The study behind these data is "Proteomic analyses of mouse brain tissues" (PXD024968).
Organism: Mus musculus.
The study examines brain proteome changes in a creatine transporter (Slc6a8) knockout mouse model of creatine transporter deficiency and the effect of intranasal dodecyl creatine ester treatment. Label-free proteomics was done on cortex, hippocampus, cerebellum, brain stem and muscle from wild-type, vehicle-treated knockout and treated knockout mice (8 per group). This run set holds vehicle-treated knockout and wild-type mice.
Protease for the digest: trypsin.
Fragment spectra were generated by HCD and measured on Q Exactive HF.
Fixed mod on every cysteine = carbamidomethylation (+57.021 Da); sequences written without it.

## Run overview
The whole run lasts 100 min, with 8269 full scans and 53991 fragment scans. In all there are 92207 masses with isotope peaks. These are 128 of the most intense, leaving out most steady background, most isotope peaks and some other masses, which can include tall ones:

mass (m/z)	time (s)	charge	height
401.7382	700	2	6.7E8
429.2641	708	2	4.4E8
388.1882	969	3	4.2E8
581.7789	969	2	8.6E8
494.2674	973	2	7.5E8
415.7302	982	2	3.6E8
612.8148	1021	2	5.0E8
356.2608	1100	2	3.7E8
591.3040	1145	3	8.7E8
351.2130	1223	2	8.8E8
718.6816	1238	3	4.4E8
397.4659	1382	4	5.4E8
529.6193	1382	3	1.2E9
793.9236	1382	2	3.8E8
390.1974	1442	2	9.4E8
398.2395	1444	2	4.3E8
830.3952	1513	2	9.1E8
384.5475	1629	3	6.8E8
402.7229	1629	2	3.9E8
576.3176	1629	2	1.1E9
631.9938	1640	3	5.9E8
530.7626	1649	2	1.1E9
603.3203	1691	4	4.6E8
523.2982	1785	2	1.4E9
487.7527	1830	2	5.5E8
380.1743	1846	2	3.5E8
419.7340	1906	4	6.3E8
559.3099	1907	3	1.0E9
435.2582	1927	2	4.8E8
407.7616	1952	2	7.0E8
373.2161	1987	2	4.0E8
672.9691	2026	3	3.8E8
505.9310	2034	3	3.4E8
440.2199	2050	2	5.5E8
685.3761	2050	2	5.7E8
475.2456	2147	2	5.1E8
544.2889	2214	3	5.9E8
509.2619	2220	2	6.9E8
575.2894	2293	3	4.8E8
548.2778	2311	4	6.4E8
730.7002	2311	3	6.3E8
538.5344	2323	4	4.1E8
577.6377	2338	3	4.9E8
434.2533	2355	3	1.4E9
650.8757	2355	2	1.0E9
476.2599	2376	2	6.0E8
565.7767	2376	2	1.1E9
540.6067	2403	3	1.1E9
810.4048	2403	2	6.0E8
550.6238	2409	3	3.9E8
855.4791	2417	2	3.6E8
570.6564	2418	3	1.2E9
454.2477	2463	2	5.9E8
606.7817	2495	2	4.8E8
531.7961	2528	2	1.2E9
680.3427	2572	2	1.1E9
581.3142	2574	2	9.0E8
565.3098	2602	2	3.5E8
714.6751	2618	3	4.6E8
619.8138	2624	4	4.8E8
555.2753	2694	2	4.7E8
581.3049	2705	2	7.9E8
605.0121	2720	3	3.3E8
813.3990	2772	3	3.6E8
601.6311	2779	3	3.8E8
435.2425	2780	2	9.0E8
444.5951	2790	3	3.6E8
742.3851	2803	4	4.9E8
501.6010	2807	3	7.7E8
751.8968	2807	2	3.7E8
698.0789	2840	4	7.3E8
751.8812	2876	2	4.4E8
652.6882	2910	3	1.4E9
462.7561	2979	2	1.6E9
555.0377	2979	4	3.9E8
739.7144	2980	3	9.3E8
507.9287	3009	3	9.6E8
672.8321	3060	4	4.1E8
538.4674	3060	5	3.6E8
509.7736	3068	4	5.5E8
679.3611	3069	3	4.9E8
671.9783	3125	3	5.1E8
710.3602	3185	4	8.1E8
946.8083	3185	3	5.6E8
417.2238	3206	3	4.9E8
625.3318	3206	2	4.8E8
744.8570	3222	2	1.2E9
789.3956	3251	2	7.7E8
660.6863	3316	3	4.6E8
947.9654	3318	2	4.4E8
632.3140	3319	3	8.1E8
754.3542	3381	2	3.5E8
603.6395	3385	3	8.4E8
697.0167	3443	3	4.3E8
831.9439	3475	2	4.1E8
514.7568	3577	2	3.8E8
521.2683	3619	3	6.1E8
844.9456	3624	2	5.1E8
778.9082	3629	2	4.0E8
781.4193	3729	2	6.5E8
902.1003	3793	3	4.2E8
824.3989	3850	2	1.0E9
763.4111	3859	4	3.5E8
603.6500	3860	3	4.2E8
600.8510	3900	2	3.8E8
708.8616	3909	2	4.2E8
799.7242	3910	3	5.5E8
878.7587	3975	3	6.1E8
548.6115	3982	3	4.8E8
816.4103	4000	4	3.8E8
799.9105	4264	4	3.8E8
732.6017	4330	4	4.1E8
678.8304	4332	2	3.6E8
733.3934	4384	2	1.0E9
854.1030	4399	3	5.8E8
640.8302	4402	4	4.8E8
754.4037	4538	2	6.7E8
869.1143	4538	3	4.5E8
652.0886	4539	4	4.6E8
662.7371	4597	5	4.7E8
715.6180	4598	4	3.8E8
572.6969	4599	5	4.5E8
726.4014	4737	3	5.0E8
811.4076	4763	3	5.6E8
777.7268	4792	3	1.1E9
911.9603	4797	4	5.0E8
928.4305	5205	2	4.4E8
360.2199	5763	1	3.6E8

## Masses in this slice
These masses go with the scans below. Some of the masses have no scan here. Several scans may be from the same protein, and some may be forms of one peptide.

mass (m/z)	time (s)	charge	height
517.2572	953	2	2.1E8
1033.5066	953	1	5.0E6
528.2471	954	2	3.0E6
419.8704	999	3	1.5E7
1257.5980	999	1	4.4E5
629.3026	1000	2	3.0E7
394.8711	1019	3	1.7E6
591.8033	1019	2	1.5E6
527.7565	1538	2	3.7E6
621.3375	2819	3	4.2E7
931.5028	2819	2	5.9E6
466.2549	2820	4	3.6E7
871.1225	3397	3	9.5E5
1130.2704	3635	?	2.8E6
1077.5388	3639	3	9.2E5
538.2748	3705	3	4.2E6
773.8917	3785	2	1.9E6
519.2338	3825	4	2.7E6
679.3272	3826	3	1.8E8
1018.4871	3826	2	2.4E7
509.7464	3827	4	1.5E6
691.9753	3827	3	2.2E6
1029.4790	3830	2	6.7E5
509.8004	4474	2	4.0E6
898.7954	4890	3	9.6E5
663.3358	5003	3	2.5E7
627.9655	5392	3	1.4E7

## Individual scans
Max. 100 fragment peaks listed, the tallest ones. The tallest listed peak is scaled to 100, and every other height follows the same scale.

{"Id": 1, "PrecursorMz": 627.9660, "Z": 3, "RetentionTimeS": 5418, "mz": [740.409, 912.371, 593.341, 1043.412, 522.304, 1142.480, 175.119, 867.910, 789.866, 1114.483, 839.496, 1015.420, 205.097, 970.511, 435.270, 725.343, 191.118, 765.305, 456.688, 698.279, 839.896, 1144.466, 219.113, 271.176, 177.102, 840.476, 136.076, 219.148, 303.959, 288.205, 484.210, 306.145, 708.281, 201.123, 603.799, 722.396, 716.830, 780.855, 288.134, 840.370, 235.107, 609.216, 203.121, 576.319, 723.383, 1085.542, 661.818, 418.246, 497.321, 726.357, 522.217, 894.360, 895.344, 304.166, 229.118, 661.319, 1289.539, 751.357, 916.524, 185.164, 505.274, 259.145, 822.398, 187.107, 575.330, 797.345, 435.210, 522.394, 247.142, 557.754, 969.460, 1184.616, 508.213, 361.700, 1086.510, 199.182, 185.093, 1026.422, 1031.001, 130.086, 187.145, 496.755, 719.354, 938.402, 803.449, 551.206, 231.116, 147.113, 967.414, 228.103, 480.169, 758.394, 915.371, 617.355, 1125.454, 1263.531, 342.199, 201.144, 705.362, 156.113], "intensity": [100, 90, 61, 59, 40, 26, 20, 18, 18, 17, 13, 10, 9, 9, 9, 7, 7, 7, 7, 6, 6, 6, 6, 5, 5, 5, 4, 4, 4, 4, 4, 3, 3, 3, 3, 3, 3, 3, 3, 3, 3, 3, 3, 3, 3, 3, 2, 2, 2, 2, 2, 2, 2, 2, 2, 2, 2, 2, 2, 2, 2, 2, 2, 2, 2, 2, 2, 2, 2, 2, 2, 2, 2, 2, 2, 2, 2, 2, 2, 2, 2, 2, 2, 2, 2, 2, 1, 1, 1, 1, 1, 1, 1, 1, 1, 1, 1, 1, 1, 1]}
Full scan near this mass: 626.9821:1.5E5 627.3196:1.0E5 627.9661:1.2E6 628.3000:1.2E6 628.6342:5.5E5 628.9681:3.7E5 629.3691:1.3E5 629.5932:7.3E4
Possible identities:
1) FGVEQDVDMVFASFIR + a sodium ion in place of a proton (+21.982 Da) (site open) - strong
Matched peaks: 175.119 y1; 177.102 a2; 191.118 int(FA-28); 201.123 int(VE-28); 203.121 int(MV-28); 205.097 b2; 219.113 int(FA); 219.148 int(VF-28); 229.118 int(VE); 231.116 int(MV); 235.107 int(SF); 247.142 int(VF); 271.176 y2-17; 288.134 int(FAS-18); 288.205 y2; 304.166 b3; 306.145 int(FAS); 361.700 y6-18^2+; 418.246 y3-17; 435.270 y3; 480.169 int(QD[Cation:Na]VD); 505.274 y4-17; 522.304 y4; 575.330 y5-18; 576.319 y5-17; 593.341 y5; 661.319 y11^2+; 661.818 y11^2+ iso1; 698.279 b6; 716.830 y12-17^2+; 722.396 y6-18; 723.383 y6-17; 725.343 y12^2+; 740.409 y6; 780.855 y13-18^2+; 789.866 y13^2+; 797.345 b7; 867.910 y15^2+; 894.360 b8-18; 895.344 b8-17; 912.371 b8; 970.511 y8; 1015.420 a9; 1043.412 b9; 1085.542 y9; 1114.483 a10; 1125.454 b10-17; 1142.480 b10; 1184.616 y10; 1289.539 b11

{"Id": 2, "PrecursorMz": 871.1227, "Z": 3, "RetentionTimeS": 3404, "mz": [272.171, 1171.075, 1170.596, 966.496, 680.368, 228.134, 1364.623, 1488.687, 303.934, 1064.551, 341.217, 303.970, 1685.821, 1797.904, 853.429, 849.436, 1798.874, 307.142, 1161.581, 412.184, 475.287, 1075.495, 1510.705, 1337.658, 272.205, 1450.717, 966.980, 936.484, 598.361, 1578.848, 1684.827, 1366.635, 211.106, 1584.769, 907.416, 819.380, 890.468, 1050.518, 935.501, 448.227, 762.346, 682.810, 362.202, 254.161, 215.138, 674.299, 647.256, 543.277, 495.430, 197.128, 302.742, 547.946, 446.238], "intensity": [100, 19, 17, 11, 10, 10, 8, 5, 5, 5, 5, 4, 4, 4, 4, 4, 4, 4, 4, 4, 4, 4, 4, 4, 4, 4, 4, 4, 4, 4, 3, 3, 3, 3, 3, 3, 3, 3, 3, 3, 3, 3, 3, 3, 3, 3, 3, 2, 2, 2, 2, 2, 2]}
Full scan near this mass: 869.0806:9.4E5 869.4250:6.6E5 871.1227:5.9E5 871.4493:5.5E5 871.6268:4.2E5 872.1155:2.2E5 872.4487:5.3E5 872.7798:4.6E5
Possible identities:
1) VDQSILTGESVSVIKHTDPVPDPR and a sodium ion in place of a proton (+21.982 Da), position not fixed by the fragments - weak
Matched peaks: 197.128 int(PV); 215.138 int(LT); 254.161 y2-18; 272.171 y2; 412.184 b4-18; 543.277 b5; 680.368 y6; 849.436 b16-18^2+; 890.468 y16-18^2+; 966.496 b18^2+; 1064.551 b20^2+; 1161.581 y10; 1170.596 b22^2+; 1337.658 b13; 1450.717 b14; 1578.848 b15; 1797.904 y16

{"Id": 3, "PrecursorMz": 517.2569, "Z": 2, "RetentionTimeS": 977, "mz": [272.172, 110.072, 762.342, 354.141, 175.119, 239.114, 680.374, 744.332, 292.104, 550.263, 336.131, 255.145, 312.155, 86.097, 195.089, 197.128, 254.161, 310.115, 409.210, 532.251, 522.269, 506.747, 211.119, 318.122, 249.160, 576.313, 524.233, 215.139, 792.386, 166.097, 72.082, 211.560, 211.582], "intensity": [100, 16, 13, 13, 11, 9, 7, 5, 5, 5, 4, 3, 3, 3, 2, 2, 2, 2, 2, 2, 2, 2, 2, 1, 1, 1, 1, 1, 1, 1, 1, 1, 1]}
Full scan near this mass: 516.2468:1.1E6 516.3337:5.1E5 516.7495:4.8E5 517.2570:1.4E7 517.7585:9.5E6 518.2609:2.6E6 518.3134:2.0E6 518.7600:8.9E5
Possible identities:
1) HTDPVPDPR - very strong
Matched peaks: 72.082 immonium V; 110.072 immonium H; 175.119 y1; 197.128 int(PV); 211.119 a2; 239.114 b2; 254.161 y2-18; 255.145 y2-17; 272.172 y2; 312.155 int(DPV); 336.131 b3-18; 354.141 b3; 409.210 int(DPVP); 522.269 a5; 532.251 b5-18; 550.263 b5; 680.374 y6; 744.332 b7-18; 762.342 b7

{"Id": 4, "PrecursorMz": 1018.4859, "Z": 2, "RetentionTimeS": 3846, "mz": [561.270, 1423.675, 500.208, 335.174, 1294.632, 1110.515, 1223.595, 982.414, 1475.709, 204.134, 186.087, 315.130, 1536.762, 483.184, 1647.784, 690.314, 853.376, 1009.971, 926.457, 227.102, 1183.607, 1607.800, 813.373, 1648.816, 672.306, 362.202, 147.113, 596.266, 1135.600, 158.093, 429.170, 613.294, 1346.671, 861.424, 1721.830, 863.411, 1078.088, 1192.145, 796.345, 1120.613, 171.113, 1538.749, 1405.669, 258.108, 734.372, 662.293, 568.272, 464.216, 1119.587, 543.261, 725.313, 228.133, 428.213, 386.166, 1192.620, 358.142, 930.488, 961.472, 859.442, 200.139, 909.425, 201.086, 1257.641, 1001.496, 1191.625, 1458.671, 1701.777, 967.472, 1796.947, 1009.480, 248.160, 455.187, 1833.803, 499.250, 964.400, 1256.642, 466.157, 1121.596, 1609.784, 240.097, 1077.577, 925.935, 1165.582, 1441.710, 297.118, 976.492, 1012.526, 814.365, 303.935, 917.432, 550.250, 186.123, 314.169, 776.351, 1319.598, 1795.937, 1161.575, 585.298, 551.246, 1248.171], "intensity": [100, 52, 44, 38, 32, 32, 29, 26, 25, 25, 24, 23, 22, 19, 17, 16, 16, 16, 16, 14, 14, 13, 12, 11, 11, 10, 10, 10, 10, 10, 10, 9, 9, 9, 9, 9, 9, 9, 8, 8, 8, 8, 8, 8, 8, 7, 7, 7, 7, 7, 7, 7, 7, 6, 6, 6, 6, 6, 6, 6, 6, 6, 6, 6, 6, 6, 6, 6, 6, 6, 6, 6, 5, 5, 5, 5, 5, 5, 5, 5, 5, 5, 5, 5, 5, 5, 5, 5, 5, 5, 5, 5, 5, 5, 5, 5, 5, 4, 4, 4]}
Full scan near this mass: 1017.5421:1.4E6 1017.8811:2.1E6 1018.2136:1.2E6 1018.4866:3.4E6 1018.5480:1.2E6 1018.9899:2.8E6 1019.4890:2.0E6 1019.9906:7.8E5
Possible identities:
1) NAENAIEALKEYEPEMGK - very strong
Matched peaks: 147.113 y1; 158.093 a2; 186.087 b2; 186.123 y2-18; 201.086 int(AE); 204.134 y2; 227.102 int(EP); 297.118 b3-18; 314.169 int(AIE); 315.130 b3; 335.174 y3; 358.142 int(PEM); 386.166 int(AENA); 428.213 int(ENAI); 429.170 b4; 464.216 y4; 483.184 b5-17; 500.208 b5; 543.261 y5-18; 550.250 int(KEYE); 561.270 y5; 585.298 a6; 596.266 b6-17; 613.294 b6; 672.306 y6-18; 690.314 y6; 725.313 b7-17; 796.345 b8-17; 813.373 b8; 853.376 y7; 861.424 y15^2+; 909.425 b9-17; 917.432 y16-17^2+; 926.457 b9; 961.472 y17^2+; 964.400 y8-18; 982.414 y8; 1009.480 precursor-18^2+; 1009.971 precursor-17^2+; 1110.515 y9; 1165.582 b11-18; 1223.595 y10; 1294.632 y11; 1346.671 b12; 1405.669 y12-18; 1423.675 y12; 1458.671 b13-17; 1475.709 b13; 1536.762 y13; 1607.800 y14; 1721.830 y15

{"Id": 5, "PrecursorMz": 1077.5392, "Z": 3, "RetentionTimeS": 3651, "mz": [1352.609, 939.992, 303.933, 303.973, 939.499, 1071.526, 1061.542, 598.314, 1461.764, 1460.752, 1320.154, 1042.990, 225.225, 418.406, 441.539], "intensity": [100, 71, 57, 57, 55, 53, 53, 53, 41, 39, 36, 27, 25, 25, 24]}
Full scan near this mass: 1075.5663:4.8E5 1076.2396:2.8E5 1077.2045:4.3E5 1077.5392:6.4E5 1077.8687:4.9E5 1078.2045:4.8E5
Possible identities:
1) KPRPTRAEGSDVANAVLDGADCIMLSGETAK at M+1 - weak
2) KPRPTRAEGSDVAN[Deamidated]AVLDGADCIMLSGETAK - very weak
The 1 Da shift has two readings: isotope or deamidation.
Matched peaks, assuming the first: 598.314 b11^2+; 939.499 b18^2+; 1071.526 precursor-17^3+; 1352.609 y13; 1461.764 b14-18

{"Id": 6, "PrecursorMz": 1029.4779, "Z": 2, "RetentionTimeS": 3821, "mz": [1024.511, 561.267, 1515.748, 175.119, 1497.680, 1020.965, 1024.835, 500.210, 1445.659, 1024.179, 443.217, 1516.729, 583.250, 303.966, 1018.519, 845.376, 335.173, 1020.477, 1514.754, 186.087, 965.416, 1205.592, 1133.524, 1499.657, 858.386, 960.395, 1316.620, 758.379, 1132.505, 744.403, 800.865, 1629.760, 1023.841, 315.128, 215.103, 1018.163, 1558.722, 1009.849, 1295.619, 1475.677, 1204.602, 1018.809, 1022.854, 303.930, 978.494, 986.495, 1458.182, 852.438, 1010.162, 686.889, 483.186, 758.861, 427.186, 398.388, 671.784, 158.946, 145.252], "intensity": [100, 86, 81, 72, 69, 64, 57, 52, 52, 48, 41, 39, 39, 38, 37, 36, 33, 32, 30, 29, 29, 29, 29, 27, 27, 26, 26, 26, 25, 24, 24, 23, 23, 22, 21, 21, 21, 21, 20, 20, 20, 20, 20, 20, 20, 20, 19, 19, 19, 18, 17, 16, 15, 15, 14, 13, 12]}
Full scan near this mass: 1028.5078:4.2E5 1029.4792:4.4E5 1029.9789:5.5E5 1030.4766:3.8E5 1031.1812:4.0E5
Relative to scan 4, the neutral mass is about 21.98 Da heavier. Recurring here: scan 4's b2, b3, b5, y3 and y5. Moved by the same mass: scan 4's b13 to 1497.680, y9 to 1132.505, y11 to 1316.620, y12 to 1445.659, y13 to 1558.722.
Possible identities:
1) NAENAIEALKEYEPEMGK and a sodium ion in place of a proton (+21.982 Da), position not fixed by the fragments - strong
Matched peaks: 186.087 b2; 315.128 b3; 335.173 y3; 483.186 b5-17; 500.210 b5; 561.267 y5; 1020.477 precursor-18^2+; 1020.965 precursor-17^2+; 1132.505 y9; 1205.592 b11; 1316.620 y11; 1445.659 y12; 1497.680 b13; 1558.722 y13; 1629.760 y14

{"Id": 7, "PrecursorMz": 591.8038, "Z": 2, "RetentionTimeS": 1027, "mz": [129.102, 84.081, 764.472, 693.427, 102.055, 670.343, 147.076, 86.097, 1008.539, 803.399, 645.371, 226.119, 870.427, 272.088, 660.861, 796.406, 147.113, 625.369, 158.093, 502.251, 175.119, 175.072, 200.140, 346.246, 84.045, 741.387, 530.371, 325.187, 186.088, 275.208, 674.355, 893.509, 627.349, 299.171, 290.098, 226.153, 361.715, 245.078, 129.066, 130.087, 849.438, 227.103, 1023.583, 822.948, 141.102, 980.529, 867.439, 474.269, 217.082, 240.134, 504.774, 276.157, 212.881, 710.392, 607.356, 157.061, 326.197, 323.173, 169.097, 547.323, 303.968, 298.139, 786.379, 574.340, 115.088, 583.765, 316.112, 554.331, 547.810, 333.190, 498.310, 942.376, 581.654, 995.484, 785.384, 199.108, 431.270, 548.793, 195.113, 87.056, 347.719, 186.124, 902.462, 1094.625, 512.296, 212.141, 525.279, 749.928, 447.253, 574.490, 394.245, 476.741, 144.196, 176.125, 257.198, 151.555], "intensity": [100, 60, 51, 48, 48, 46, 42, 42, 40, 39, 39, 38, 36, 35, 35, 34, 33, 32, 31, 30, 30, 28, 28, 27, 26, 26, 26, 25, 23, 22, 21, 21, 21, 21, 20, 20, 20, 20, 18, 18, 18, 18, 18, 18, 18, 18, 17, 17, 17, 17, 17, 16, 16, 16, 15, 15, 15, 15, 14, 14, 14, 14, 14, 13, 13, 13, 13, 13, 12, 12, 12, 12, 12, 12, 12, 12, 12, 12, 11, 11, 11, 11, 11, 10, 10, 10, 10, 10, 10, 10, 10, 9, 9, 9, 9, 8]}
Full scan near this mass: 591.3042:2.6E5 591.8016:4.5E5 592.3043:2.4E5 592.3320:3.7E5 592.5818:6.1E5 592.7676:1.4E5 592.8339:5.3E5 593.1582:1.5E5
Possible identities:
1) SSDEAYAIAKK - very strong
Matched peaks: 84.045 immonium E-18; 84.081 immonium K-17; 86.097 immonium L/I; 102.055 immonium E; 129.102 y1-18; 130.087 y1-17; 147.076 a2; 147.113 y1; 157.061 b2-18; 175.072 b2; 257.198 y2-18; 272.088 b3-18; 275.208 y2; 290.098 b3; 316.112 int(DEA); 346.246 y3; 447.253 y8^2+; 504.774 y9^2+; 530.371 y5; 693.427 y6; 764.472 y7; 893.509 y8; 1008.539 y9

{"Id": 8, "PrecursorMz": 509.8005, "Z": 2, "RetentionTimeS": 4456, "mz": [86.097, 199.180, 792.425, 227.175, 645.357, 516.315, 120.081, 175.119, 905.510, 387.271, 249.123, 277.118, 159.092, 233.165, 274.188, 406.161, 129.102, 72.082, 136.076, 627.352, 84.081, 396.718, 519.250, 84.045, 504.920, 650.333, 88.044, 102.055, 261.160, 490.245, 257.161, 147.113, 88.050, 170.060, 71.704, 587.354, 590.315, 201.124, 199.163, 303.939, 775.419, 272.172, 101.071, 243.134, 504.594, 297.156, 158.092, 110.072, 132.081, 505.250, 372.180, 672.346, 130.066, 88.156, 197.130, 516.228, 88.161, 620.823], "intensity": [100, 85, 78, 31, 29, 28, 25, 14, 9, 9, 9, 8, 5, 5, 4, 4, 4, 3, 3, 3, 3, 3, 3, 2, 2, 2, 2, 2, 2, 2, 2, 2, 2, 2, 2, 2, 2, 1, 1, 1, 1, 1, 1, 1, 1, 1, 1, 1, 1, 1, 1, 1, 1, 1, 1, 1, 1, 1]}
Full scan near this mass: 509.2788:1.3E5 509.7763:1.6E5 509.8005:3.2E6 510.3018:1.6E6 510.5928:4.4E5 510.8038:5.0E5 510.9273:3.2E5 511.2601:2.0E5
Possible identities:
1) LLFEELVR - very strong
Matched peaks: 72.082 immonium V; 84.045 immonium E-18; 86.097 immonium L/I; 102.055 immonium E; 120.081 immonium F; 158.092 y1-17; 175.119 y1; 199.180 a2; 227.175 b2; 233.165 int(LF-28); 243.134 int(EL); 249.123 int(FE-28); 257.161 y2-17; 261.160 int(LF); 274.188 y2; 277.118 int(FE); 387.271 y3; 396.718 y6^2+; 406.161 int(FEE); 516.315 y4; 627.352 y5-18; 645.357 y5; 792.425 y6; 905.510 y7

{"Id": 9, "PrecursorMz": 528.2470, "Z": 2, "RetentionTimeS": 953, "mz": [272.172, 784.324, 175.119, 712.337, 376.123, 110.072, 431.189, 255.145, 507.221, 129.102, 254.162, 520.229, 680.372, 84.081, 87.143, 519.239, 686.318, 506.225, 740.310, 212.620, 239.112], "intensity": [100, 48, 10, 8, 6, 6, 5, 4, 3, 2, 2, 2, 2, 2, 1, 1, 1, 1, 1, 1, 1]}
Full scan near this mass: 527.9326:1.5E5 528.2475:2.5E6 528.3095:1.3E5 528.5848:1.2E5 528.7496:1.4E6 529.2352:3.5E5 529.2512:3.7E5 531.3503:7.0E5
Possible identities: unknown

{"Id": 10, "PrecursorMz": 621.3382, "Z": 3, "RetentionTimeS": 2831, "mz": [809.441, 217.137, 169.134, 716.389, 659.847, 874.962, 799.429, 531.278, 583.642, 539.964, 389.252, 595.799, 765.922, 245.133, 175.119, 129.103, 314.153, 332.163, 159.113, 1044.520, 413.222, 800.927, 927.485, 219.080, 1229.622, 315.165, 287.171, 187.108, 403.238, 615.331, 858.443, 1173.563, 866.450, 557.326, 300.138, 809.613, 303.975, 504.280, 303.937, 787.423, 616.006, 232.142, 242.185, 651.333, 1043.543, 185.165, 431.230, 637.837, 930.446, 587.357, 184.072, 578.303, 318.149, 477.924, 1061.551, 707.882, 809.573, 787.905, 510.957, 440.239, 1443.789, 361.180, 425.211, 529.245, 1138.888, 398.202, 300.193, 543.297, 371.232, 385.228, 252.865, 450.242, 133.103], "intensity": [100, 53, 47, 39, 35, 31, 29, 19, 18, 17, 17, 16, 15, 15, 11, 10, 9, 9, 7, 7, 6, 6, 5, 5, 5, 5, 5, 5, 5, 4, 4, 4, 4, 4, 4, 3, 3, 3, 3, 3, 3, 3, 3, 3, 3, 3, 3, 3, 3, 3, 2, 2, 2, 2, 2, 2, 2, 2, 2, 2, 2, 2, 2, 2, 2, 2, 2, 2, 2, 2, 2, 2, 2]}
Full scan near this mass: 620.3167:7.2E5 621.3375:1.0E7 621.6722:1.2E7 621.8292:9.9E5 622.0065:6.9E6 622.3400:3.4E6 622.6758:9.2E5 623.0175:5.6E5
Possible identities:
1) IMSVIKEWGTGRDTLR - very strong
Matched peaks: 159.113 int(SV-28); 175.119 y1; 187.108 int(SV); 217.137 a2; 219.080 int(MS); 242.185 int(IK); 245.133 b2; 300.138 int(MSV-18); 300.193 int(SVI); 314.153 b3-18; 318.149 int(MSV); 332.163 b3; 371.232 int(IKE); 389.252 y3; 403.238 a4; 413.222 b4-18; 431.230 b4; 504.280 y4; 531.278 y9^2+; 539.964 y14^3+; 583.642 y15^3+; 595.799 y10^2+; 615.331 precursor-18^3+; 651.333 y11-17^2+; 659.847 y11^2+; 707.882 y12-17^2+; 716.389 y12^2+; 765.922 y13^2+; 787.905 b14^2+; 800.927 y14-17^2+; 809.441 y14^2+; 858.443 y8-17; 866.450 y15-17^2+; 874.962 y15^2+; 1043.543 y9-18; 1044.520 y9-17; 1061.551 y9; 1173.563 y10-17

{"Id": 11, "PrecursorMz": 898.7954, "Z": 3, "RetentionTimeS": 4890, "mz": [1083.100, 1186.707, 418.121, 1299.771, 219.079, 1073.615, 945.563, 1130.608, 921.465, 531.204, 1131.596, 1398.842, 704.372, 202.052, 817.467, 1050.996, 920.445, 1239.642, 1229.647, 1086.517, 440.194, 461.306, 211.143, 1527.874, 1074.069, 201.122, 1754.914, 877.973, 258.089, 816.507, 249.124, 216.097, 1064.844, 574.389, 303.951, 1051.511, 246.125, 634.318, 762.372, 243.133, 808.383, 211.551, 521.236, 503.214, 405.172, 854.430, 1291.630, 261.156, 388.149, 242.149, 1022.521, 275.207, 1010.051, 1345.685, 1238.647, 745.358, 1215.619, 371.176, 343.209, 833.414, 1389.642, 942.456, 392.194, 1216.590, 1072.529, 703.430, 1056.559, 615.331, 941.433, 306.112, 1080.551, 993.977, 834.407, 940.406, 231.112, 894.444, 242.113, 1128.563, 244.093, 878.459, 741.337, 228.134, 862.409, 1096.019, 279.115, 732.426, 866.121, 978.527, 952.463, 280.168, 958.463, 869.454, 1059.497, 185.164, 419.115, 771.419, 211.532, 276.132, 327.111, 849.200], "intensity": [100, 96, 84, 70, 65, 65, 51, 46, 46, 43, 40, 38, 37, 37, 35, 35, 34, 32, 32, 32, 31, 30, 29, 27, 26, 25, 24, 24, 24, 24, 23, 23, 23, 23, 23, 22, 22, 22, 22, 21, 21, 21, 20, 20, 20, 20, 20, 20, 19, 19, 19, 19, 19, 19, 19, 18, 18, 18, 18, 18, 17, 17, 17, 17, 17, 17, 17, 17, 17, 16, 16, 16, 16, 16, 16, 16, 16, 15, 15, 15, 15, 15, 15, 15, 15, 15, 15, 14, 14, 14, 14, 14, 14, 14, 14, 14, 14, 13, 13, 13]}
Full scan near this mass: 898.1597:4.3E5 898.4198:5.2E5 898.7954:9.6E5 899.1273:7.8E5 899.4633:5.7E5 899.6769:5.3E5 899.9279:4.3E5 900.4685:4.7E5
Possible identities:
1) AM[Oxidation]SQDGASQFQEVILQELELSVKK - very strong
Matched peaks: 216.097 int(GAS); 219.079 b2; 242.113 b3-64; 244.093 int(DGA); 275.207 y2; 306.112 b3; 405.172 int(FQE); 461.306 y4; 574.389 y5; 703.430 y6; 816.507 y7; 945.563 y8; 1073.615 y9; 1186.707 y10; 1229.647 y22-18^2+; 1238.647 y22^2+; 1299.771 y11; 1398.842 y12; 1527.874 y13

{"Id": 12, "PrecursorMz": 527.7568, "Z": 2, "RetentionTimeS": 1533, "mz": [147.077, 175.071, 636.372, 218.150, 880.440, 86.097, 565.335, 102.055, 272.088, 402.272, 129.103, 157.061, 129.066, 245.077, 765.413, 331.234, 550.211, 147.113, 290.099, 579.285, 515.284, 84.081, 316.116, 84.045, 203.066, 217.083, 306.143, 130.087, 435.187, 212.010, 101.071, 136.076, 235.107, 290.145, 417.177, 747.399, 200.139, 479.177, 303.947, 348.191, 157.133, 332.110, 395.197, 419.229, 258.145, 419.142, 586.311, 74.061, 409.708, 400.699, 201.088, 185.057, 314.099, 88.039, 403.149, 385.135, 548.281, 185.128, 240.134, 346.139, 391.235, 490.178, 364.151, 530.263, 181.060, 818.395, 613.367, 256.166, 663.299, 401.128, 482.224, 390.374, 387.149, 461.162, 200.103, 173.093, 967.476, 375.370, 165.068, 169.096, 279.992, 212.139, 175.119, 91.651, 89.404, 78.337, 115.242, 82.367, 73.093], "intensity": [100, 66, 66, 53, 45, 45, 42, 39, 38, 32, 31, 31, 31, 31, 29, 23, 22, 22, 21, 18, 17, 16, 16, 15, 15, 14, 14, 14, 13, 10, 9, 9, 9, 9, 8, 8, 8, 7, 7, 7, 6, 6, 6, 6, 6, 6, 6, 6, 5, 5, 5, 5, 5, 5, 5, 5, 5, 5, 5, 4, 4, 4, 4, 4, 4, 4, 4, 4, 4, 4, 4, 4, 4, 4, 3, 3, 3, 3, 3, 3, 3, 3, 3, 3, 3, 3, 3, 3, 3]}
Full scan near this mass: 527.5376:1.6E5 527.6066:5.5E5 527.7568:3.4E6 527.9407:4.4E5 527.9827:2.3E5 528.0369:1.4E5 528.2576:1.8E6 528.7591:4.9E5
Against scan 7, this peptide measures about 128.09 Da lighter. Recurring here: scan 7's b2, b3 and y1. Moved by the same mass: scan 7's y3 to 218.150 (y2 here), y5 to 402.272 (y4 here), y6 to 565.335 (y5 here), y7 to 636.372 (y6 here), y8 to 765.413 (y7 here).
Possible identities:
1) SSDEAYAIAK - very strong
Matched peaks: 84.045 immonium E-18; 84.081 immonium K-17; 86.097 immonium L/I; 88.039 immonium D; 102.055 immonium E; 129.103 y1-18; 130.087 y1-17; 136.076 immonium Y; 147.077 a2; 147.113 y1; 157.061 b2-18; 157.133 int(AI-28); 173.093 int(EA-28); 175.071 b2; 185.057 int(SD-18); 185.128 int(AI); 200.139 y2-18; 201.088 int(EA); 203.066 int(SD); 217.083 int(DE-28); 218.150 y2; 235.107 int(AY); 245.077 int(DE); 256.166 int(AIA); 272.088 b3-18; 290.099 b3; 306.143 int(AYA); 314.099 int(SDE-18); 316.116 int(DEA); 331.234 y3; 332.110 int(SDE); 346.139 int(EAY-18); 348.191 int(YAI); 364.151 int(EAY); 401.128 b4-18; 402.272 y4; 403.149 int(SDEA); 419.142 b4; 419.229 int(AYAI); 435.187 int(EAYA); 479.177 int(DEAY); 490.178 b5; 565.335 y5; 636.372 y6; 747.399 y7-18; 765.413 y7; 880.440 y8; 967.476 y9

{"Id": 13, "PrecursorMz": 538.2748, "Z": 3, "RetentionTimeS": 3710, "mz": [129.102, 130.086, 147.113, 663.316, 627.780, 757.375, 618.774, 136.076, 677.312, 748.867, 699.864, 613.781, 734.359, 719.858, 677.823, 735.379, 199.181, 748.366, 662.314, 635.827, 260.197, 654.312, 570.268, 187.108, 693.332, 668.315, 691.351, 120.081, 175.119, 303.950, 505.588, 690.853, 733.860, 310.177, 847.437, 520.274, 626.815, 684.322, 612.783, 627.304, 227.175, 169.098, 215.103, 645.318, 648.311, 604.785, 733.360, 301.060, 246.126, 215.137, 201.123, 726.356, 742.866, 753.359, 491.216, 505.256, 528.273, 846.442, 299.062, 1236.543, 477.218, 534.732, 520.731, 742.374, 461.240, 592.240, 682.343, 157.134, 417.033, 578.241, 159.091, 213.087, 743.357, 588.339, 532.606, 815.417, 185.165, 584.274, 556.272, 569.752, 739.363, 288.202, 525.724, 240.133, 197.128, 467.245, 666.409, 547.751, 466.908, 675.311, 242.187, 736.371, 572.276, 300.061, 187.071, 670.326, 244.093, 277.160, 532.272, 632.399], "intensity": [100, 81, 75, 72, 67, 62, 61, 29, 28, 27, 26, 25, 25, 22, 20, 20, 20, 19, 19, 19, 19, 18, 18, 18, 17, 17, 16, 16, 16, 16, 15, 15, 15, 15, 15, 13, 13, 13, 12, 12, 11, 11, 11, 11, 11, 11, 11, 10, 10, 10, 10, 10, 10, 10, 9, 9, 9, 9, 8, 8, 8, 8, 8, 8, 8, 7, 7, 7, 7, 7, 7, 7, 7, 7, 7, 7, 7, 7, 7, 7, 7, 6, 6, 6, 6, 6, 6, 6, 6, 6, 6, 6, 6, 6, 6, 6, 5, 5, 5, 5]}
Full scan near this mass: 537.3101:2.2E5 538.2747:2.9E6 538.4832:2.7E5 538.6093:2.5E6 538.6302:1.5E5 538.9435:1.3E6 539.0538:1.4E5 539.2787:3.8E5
Possible identities:
1) VDQSILTGESVSVIK with a calcium ion in place of two protons (+37.947 Da); the site is not settled - weak
Matched peaks: 129.102 y1-18; 130.086 y1-17; 147.113 y1; 187.108 a2; 215.103 b2; 215.137 y4-17^2+; 242.187 y2-18; 260.197 y2; 466.908 y13^3+; 467.245 y13^3+ iso1; 505.256 y14^3+; 505.588 y14^3+ iso1; 532.272 precursor-18^3+; 532.606 precursor-18^3+ iso1; 632.399 y6; 635.827 y12^2+; 690.853 y13-18^2+; 691.351 y13-17^2+; 699.864 y13^2+; 748.366 y14-18^2+; 748.867 y14-17^2+; 757.375 y14^2+; 1236.543 b12-18

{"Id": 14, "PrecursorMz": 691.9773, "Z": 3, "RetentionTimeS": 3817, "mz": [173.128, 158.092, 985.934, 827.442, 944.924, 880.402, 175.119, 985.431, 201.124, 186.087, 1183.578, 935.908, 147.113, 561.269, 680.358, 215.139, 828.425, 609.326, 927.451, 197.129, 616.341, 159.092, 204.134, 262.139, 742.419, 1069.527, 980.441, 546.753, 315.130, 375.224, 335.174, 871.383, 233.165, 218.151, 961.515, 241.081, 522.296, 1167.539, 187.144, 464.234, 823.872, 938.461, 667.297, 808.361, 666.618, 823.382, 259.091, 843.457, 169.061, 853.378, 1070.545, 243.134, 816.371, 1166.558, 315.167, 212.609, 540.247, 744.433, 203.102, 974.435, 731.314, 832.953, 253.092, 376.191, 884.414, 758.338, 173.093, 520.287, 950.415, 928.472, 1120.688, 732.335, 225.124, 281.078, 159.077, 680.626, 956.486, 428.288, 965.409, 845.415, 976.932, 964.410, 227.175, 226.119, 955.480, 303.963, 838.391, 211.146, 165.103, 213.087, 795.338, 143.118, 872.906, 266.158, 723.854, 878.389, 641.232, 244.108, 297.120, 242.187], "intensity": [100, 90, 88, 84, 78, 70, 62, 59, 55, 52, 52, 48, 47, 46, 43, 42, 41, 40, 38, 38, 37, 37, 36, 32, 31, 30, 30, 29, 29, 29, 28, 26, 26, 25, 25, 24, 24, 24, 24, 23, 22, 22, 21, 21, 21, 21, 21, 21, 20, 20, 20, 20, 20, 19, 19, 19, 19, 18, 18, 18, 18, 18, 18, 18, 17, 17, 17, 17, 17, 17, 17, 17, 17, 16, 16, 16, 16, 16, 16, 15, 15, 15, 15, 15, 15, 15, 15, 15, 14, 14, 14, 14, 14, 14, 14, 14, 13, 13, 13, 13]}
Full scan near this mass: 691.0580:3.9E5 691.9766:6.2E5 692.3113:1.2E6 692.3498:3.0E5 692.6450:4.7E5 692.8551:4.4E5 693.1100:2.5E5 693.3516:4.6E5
Against scan 4, this peptide measures about 37.95 Da heavier. The peaks in common include that scan's b2, b3, y1, y2, y3, y5 and y7. Shifted by that mass, divided by the ion's charge: scan 4's b9 to 964.410, y15^2+ to 880.402, y17^2+ to 980.441.
Possible identities:
1) NAENAIEALKEYEPEMGK, carrying a potassium ion in place of a proton (+37.956 Da) at an undetermined site - strong
Matched peaks: 147.113 y1; 158.092 a2; 169.061 b2-17; 186.087 b2; 204.134 y2; 297.120 b3-18; 315.130 b3; 335.174 y3; 546.753 b10^2+; 561.269 y5; 731.314 y12^2+; 823.382 y14^2+; 853.378 y7; 880.402 y15^2+; 935.908 b16^2+; 944.924 y16^2+; 964.410 b9; 965.409 b9 iso1; 980.441 y17^2+

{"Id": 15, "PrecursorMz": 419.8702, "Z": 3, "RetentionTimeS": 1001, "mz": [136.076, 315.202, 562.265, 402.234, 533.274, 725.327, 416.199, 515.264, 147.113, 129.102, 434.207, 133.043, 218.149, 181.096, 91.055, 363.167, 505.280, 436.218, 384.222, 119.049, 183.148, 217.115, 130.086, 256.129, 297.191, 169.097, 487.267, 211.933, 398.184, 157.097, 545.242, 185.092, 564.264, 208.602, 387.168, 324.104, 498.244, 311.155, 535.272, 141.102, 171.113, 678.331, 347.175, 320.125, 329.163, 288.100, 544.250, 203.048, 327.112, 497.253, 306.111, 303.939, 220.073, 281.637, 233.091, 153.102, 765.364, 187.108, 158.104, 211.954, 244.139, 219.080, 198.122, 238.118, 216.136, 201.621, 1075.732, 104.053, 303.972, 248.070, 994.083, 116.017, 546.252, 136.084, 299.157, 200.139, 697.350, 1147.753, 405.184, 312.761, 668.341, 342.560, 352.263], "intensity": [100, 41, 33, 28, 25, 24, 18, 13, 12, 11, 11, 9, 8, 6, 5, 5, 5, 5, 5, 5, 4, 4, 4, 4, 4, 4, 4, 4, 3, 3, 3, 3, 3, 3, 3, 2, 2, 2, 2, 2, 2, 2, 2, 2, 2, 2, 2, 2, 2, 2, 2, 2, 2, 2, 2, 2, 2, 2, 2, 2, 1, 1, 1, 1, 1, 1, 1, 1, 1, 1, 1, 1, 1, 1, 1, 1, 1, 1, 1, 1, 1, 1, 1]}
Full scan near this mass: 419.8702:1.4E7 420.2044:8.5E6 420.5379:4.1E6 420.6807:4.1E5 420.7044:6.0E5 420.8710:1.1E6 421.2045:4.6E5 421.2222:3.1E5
Possible identities:
1) KSMSVYCSPAK - very strong
Matched peaks: 104.053 immonium M; 129.102 y1-18; 130.086 y1-17; 133.043 immonium C(cam); 136.076 immonium Y; 141.102 int(PA-28); 147.113 y1; 157.097 int(SP-28); 158.104 y3^2+; 169.097 int(PA); 185.092 int(SP); 187.108 int(SV); 198.122 b2-18; 200.139 y2-18; 201.621 y4^2+; 208.602 b4-18^2+; 216.136 b2; 218.149 y2; 219.080 int(SM); 220.073 int(CS-28); 238.118 int(SPA-18); 248.070 int(CS); 256.129 int(SPA); 281.637 y5^2+; 288.100 int(SMS-18); 297.191 y3-18; 306.111 int(SMS); 315.202 y3; 324.104 int(YC); 329.163 b3-18; 347.175 b3; 363.167 y6^2+; 384.222 y4-18; 402.234 y4; 416.199 b4-18; 434.207 b4; 505.280 a5; 515.264 b5-18; 533.274 b5; 544.250 y5-18; 545.242 y5-17; 562.265 y5; 678.331 b6-18; 725.327 y6

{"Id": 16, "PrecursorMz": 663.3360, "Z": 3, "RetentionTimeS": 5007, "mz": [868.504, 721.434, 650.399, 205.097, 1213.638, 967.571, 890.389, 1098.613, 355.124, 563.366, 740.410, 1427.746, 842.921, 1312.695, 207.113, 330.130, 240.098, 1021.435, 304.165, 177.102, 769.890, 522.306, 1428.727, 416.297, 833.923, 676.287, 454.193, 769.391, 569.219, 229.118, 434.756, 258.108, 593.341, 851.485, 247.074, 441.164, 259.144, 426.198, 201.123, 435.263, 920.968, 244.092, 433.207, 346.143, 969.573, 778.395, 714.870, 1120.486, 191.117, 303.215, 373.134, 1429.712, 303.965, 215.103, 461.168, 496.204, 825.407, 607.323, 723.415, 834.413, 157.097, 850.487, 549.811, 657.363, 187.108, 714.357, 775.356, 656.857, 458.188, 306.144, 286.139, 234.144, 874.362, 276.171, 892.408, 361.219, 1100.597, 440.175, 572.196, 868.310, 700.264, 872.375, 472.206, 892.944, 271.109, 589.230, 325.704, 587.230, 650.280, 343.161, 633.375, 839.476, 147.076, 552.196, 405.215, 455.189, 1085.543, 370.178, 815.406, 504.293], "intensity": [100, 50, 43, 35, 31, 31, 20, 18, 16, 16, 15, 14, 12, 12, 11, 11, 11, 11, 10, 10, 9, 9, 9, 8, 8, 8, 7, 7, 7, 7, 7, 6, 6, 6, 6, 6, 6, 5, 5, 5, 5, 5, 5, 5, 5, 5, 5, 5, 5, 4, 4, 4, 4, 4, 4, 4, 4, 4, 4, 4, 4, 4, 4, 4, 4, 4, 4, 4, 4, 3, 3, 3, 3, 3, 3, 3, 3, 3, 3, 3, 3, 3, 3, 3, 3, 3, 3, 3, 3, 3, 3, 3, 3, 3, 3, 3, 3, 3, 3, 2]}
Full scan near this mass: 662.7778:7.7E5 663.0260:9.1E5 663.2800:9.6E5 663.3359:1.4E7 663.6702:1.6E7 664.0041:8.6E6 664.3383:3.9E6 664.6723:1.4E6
Against scan 1, the neutral mass is about 106.11 Da heavier. Recurring here: scan 1's b2 and b3. Shifted by that mass, divided by the ion's charge: that scan's y12^2+ to 778.395 (y13^2+ here), y13^2+ to 842.921 (y14^2+ here), y15^2+ to 920.968 (y16^2+ here).
Possible identities:
1) FGVEQDVDMVFASFIRK - very strong
Matched peaks: 157.097 int(GV); 177.102 a2; 187.108 int(DV-28); 201.123 int(VE-28); 205.097 b2; 215.103 int(DV); 229.118 int(VE); 240.098 int(EQ-18); 244.092 int(QD); 247.074 int(DM); 258.108 int(EQ); 276.171 a3; 286.139 int(GVE); 303.215 y2; 304.165 b3; 306.144 int(FAS); 325.704 y5^2+; 330.130 int(DVD); 343.161 int(QDV); 346.143 int(VDM); 355.124 int(EQD-18); 361.219 y6^2+; 373.134 int(EQD); 405.215 a4; 416.297 y3; 433.207 b4; 434.756 y7^2+; 458.188 int(QDVD); 461.168 int(DVDM); 472.206 int(VEQD); 504.293 int(SFIR); 549.811 y9^2+; 563.366 y4; 607.323 y10^2+; 633.375 y5-17; 650.399 y5; 656.857 y11^2+; 657.363 y11^2+ iso1; 676.287 b6; 721.434 y6; 769.391 y13-18^2+; 769.890 y13-17^2+; 775.356 b7; 778.395 y13^2+; 833.923 y14-18^2+; 834.413 y14-17^2+; 842.921 y14^2+; 850.487 y7-18; 851.485 y7-17; 868.504 y7; 872.375 b8-18; 890.389 b8; 920.968 y16^2+; 967.571 y8; 1021.435 b9; 1098.613 y9; 1120.486 b10; 1213.638 y10; 1312.695 y11; 1427.746 y12

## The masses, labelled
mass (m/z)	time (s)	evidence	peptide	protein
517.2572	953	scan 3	HTDPVPDPR	Atp2a1 (or a close relative)
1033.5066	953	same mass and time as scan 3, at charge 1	HTDPVPDPR	Atp2a1 (or a close relative)
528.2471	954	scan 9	no label	-
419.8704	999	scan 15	KSMSVYCSPAK	Atp2a1
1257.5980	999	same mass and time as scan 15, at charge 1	KSMSVYCSPAK	Atp2a1
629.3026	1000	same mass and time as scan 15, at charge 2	KSMSVYCSPAK	Atp2a1
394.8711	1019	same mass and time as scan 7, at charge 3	SSDEAYAIAKK	Sucla2
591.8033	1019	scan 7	SSDEAYAIAKK	Sucla2
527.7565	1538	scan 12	SSDEAYAIAK	Sucla2
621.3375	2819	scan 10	IMSVIKEWGTGRDTLR	Atp2a1
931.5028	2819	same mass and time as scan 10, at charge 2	IMSVIKEWGTGRDTLR	Atp2a1
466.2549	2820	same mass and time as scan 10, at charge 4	IMSVIKEWGTGRDTLR	Atp2a1
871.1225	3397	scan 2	VDQSILTGESVSVIKHTDPVPDPR, carrying a sodium ion in place of a proton (+21.982 Da) at an undetermined site (only a guess)	Atp2a1 (or a close relative), if the peptide is right
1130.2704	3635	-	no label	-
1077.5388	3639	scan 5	KPRPTRAEGSDVANAVLDGADCIMLSGETAK at M+1 (only a guess)	Pkm, if the peptide is right
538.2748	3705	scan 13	VDQSILTGESVSVIK, carrying a calcium ion in place of two protons (+37.947 Da) at an undetermined site (only a guess)	Atp2a1 (or a close relative), if the peptide is right
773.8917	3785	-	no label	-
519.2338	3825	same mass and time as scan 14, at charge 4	NAENAIEALKEYEPEMGK with a potassium ion in place of a proton (+37.956 Da); the site is not settled	Atp2a1 (or a close relative)
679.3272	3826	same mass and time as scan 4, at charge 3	NAENAIEALKEYEPEMGK	Atp2a1 (or a close relative)
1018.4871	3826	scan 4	NAENAIEALKEYEPEMGK	Atp2a1 (or a close relative)
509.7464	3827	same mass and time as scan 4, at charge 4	NAENAIEALKEYEPEMGK	Atp2a1 (or a close relative)
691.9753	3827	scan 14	NAENAIEALKEYEPEMGK with a potassium ion in place of a proton (+37.956 Da) (unlocalised)	Atp2a1 (or a close relative)
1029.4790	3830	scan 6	NAENAIEALKEYEPEMGK, carrying a sodium ion in place of a proton (+21.982 Da) at an undetermined site	Atp2a1 (or a close relative)
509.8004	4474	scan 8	LLFEELVR	a variant or close relative of Pkm
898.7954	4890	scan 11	AM[Oxidation]SQDGASQFQEVILQELELSVKK	Ugp2
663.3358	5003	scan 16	FGVEQDVDMVFASFIRK	Pkm
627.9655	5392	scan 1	FGVEQDVDMVFASFIR with a sodium ion in place of a proton (+21.982 Da) (unlocalised)	Pkm

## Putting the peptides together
- Scans 1, 8 and 16: 3 peptides of Pyruvate kinase PKM (Pkm, P52480) or of its close relatives. Scan 5 may belong here too.
- Scans 3, 4, 6, 10, 14 and 15: 4 peptides of Sarcoplasmic/endoplasmic reticulum calcium ATPase 1 (Atp2a1, Q8R429). These scans cover residues 111-128, 190-198, 492-502 and 545-560 of its 994 residues. 2 of the peptides could also come from a close relative. Scans 2 and 13 may belong here too.
- Scans 7 and 12: 2 peptides of Succinate--CoA ligase [ADP-forming] subunit beta, mitochondrial (Sucla2, Q9Z2I9). These scans cover residues 79-89 of its 463 residues.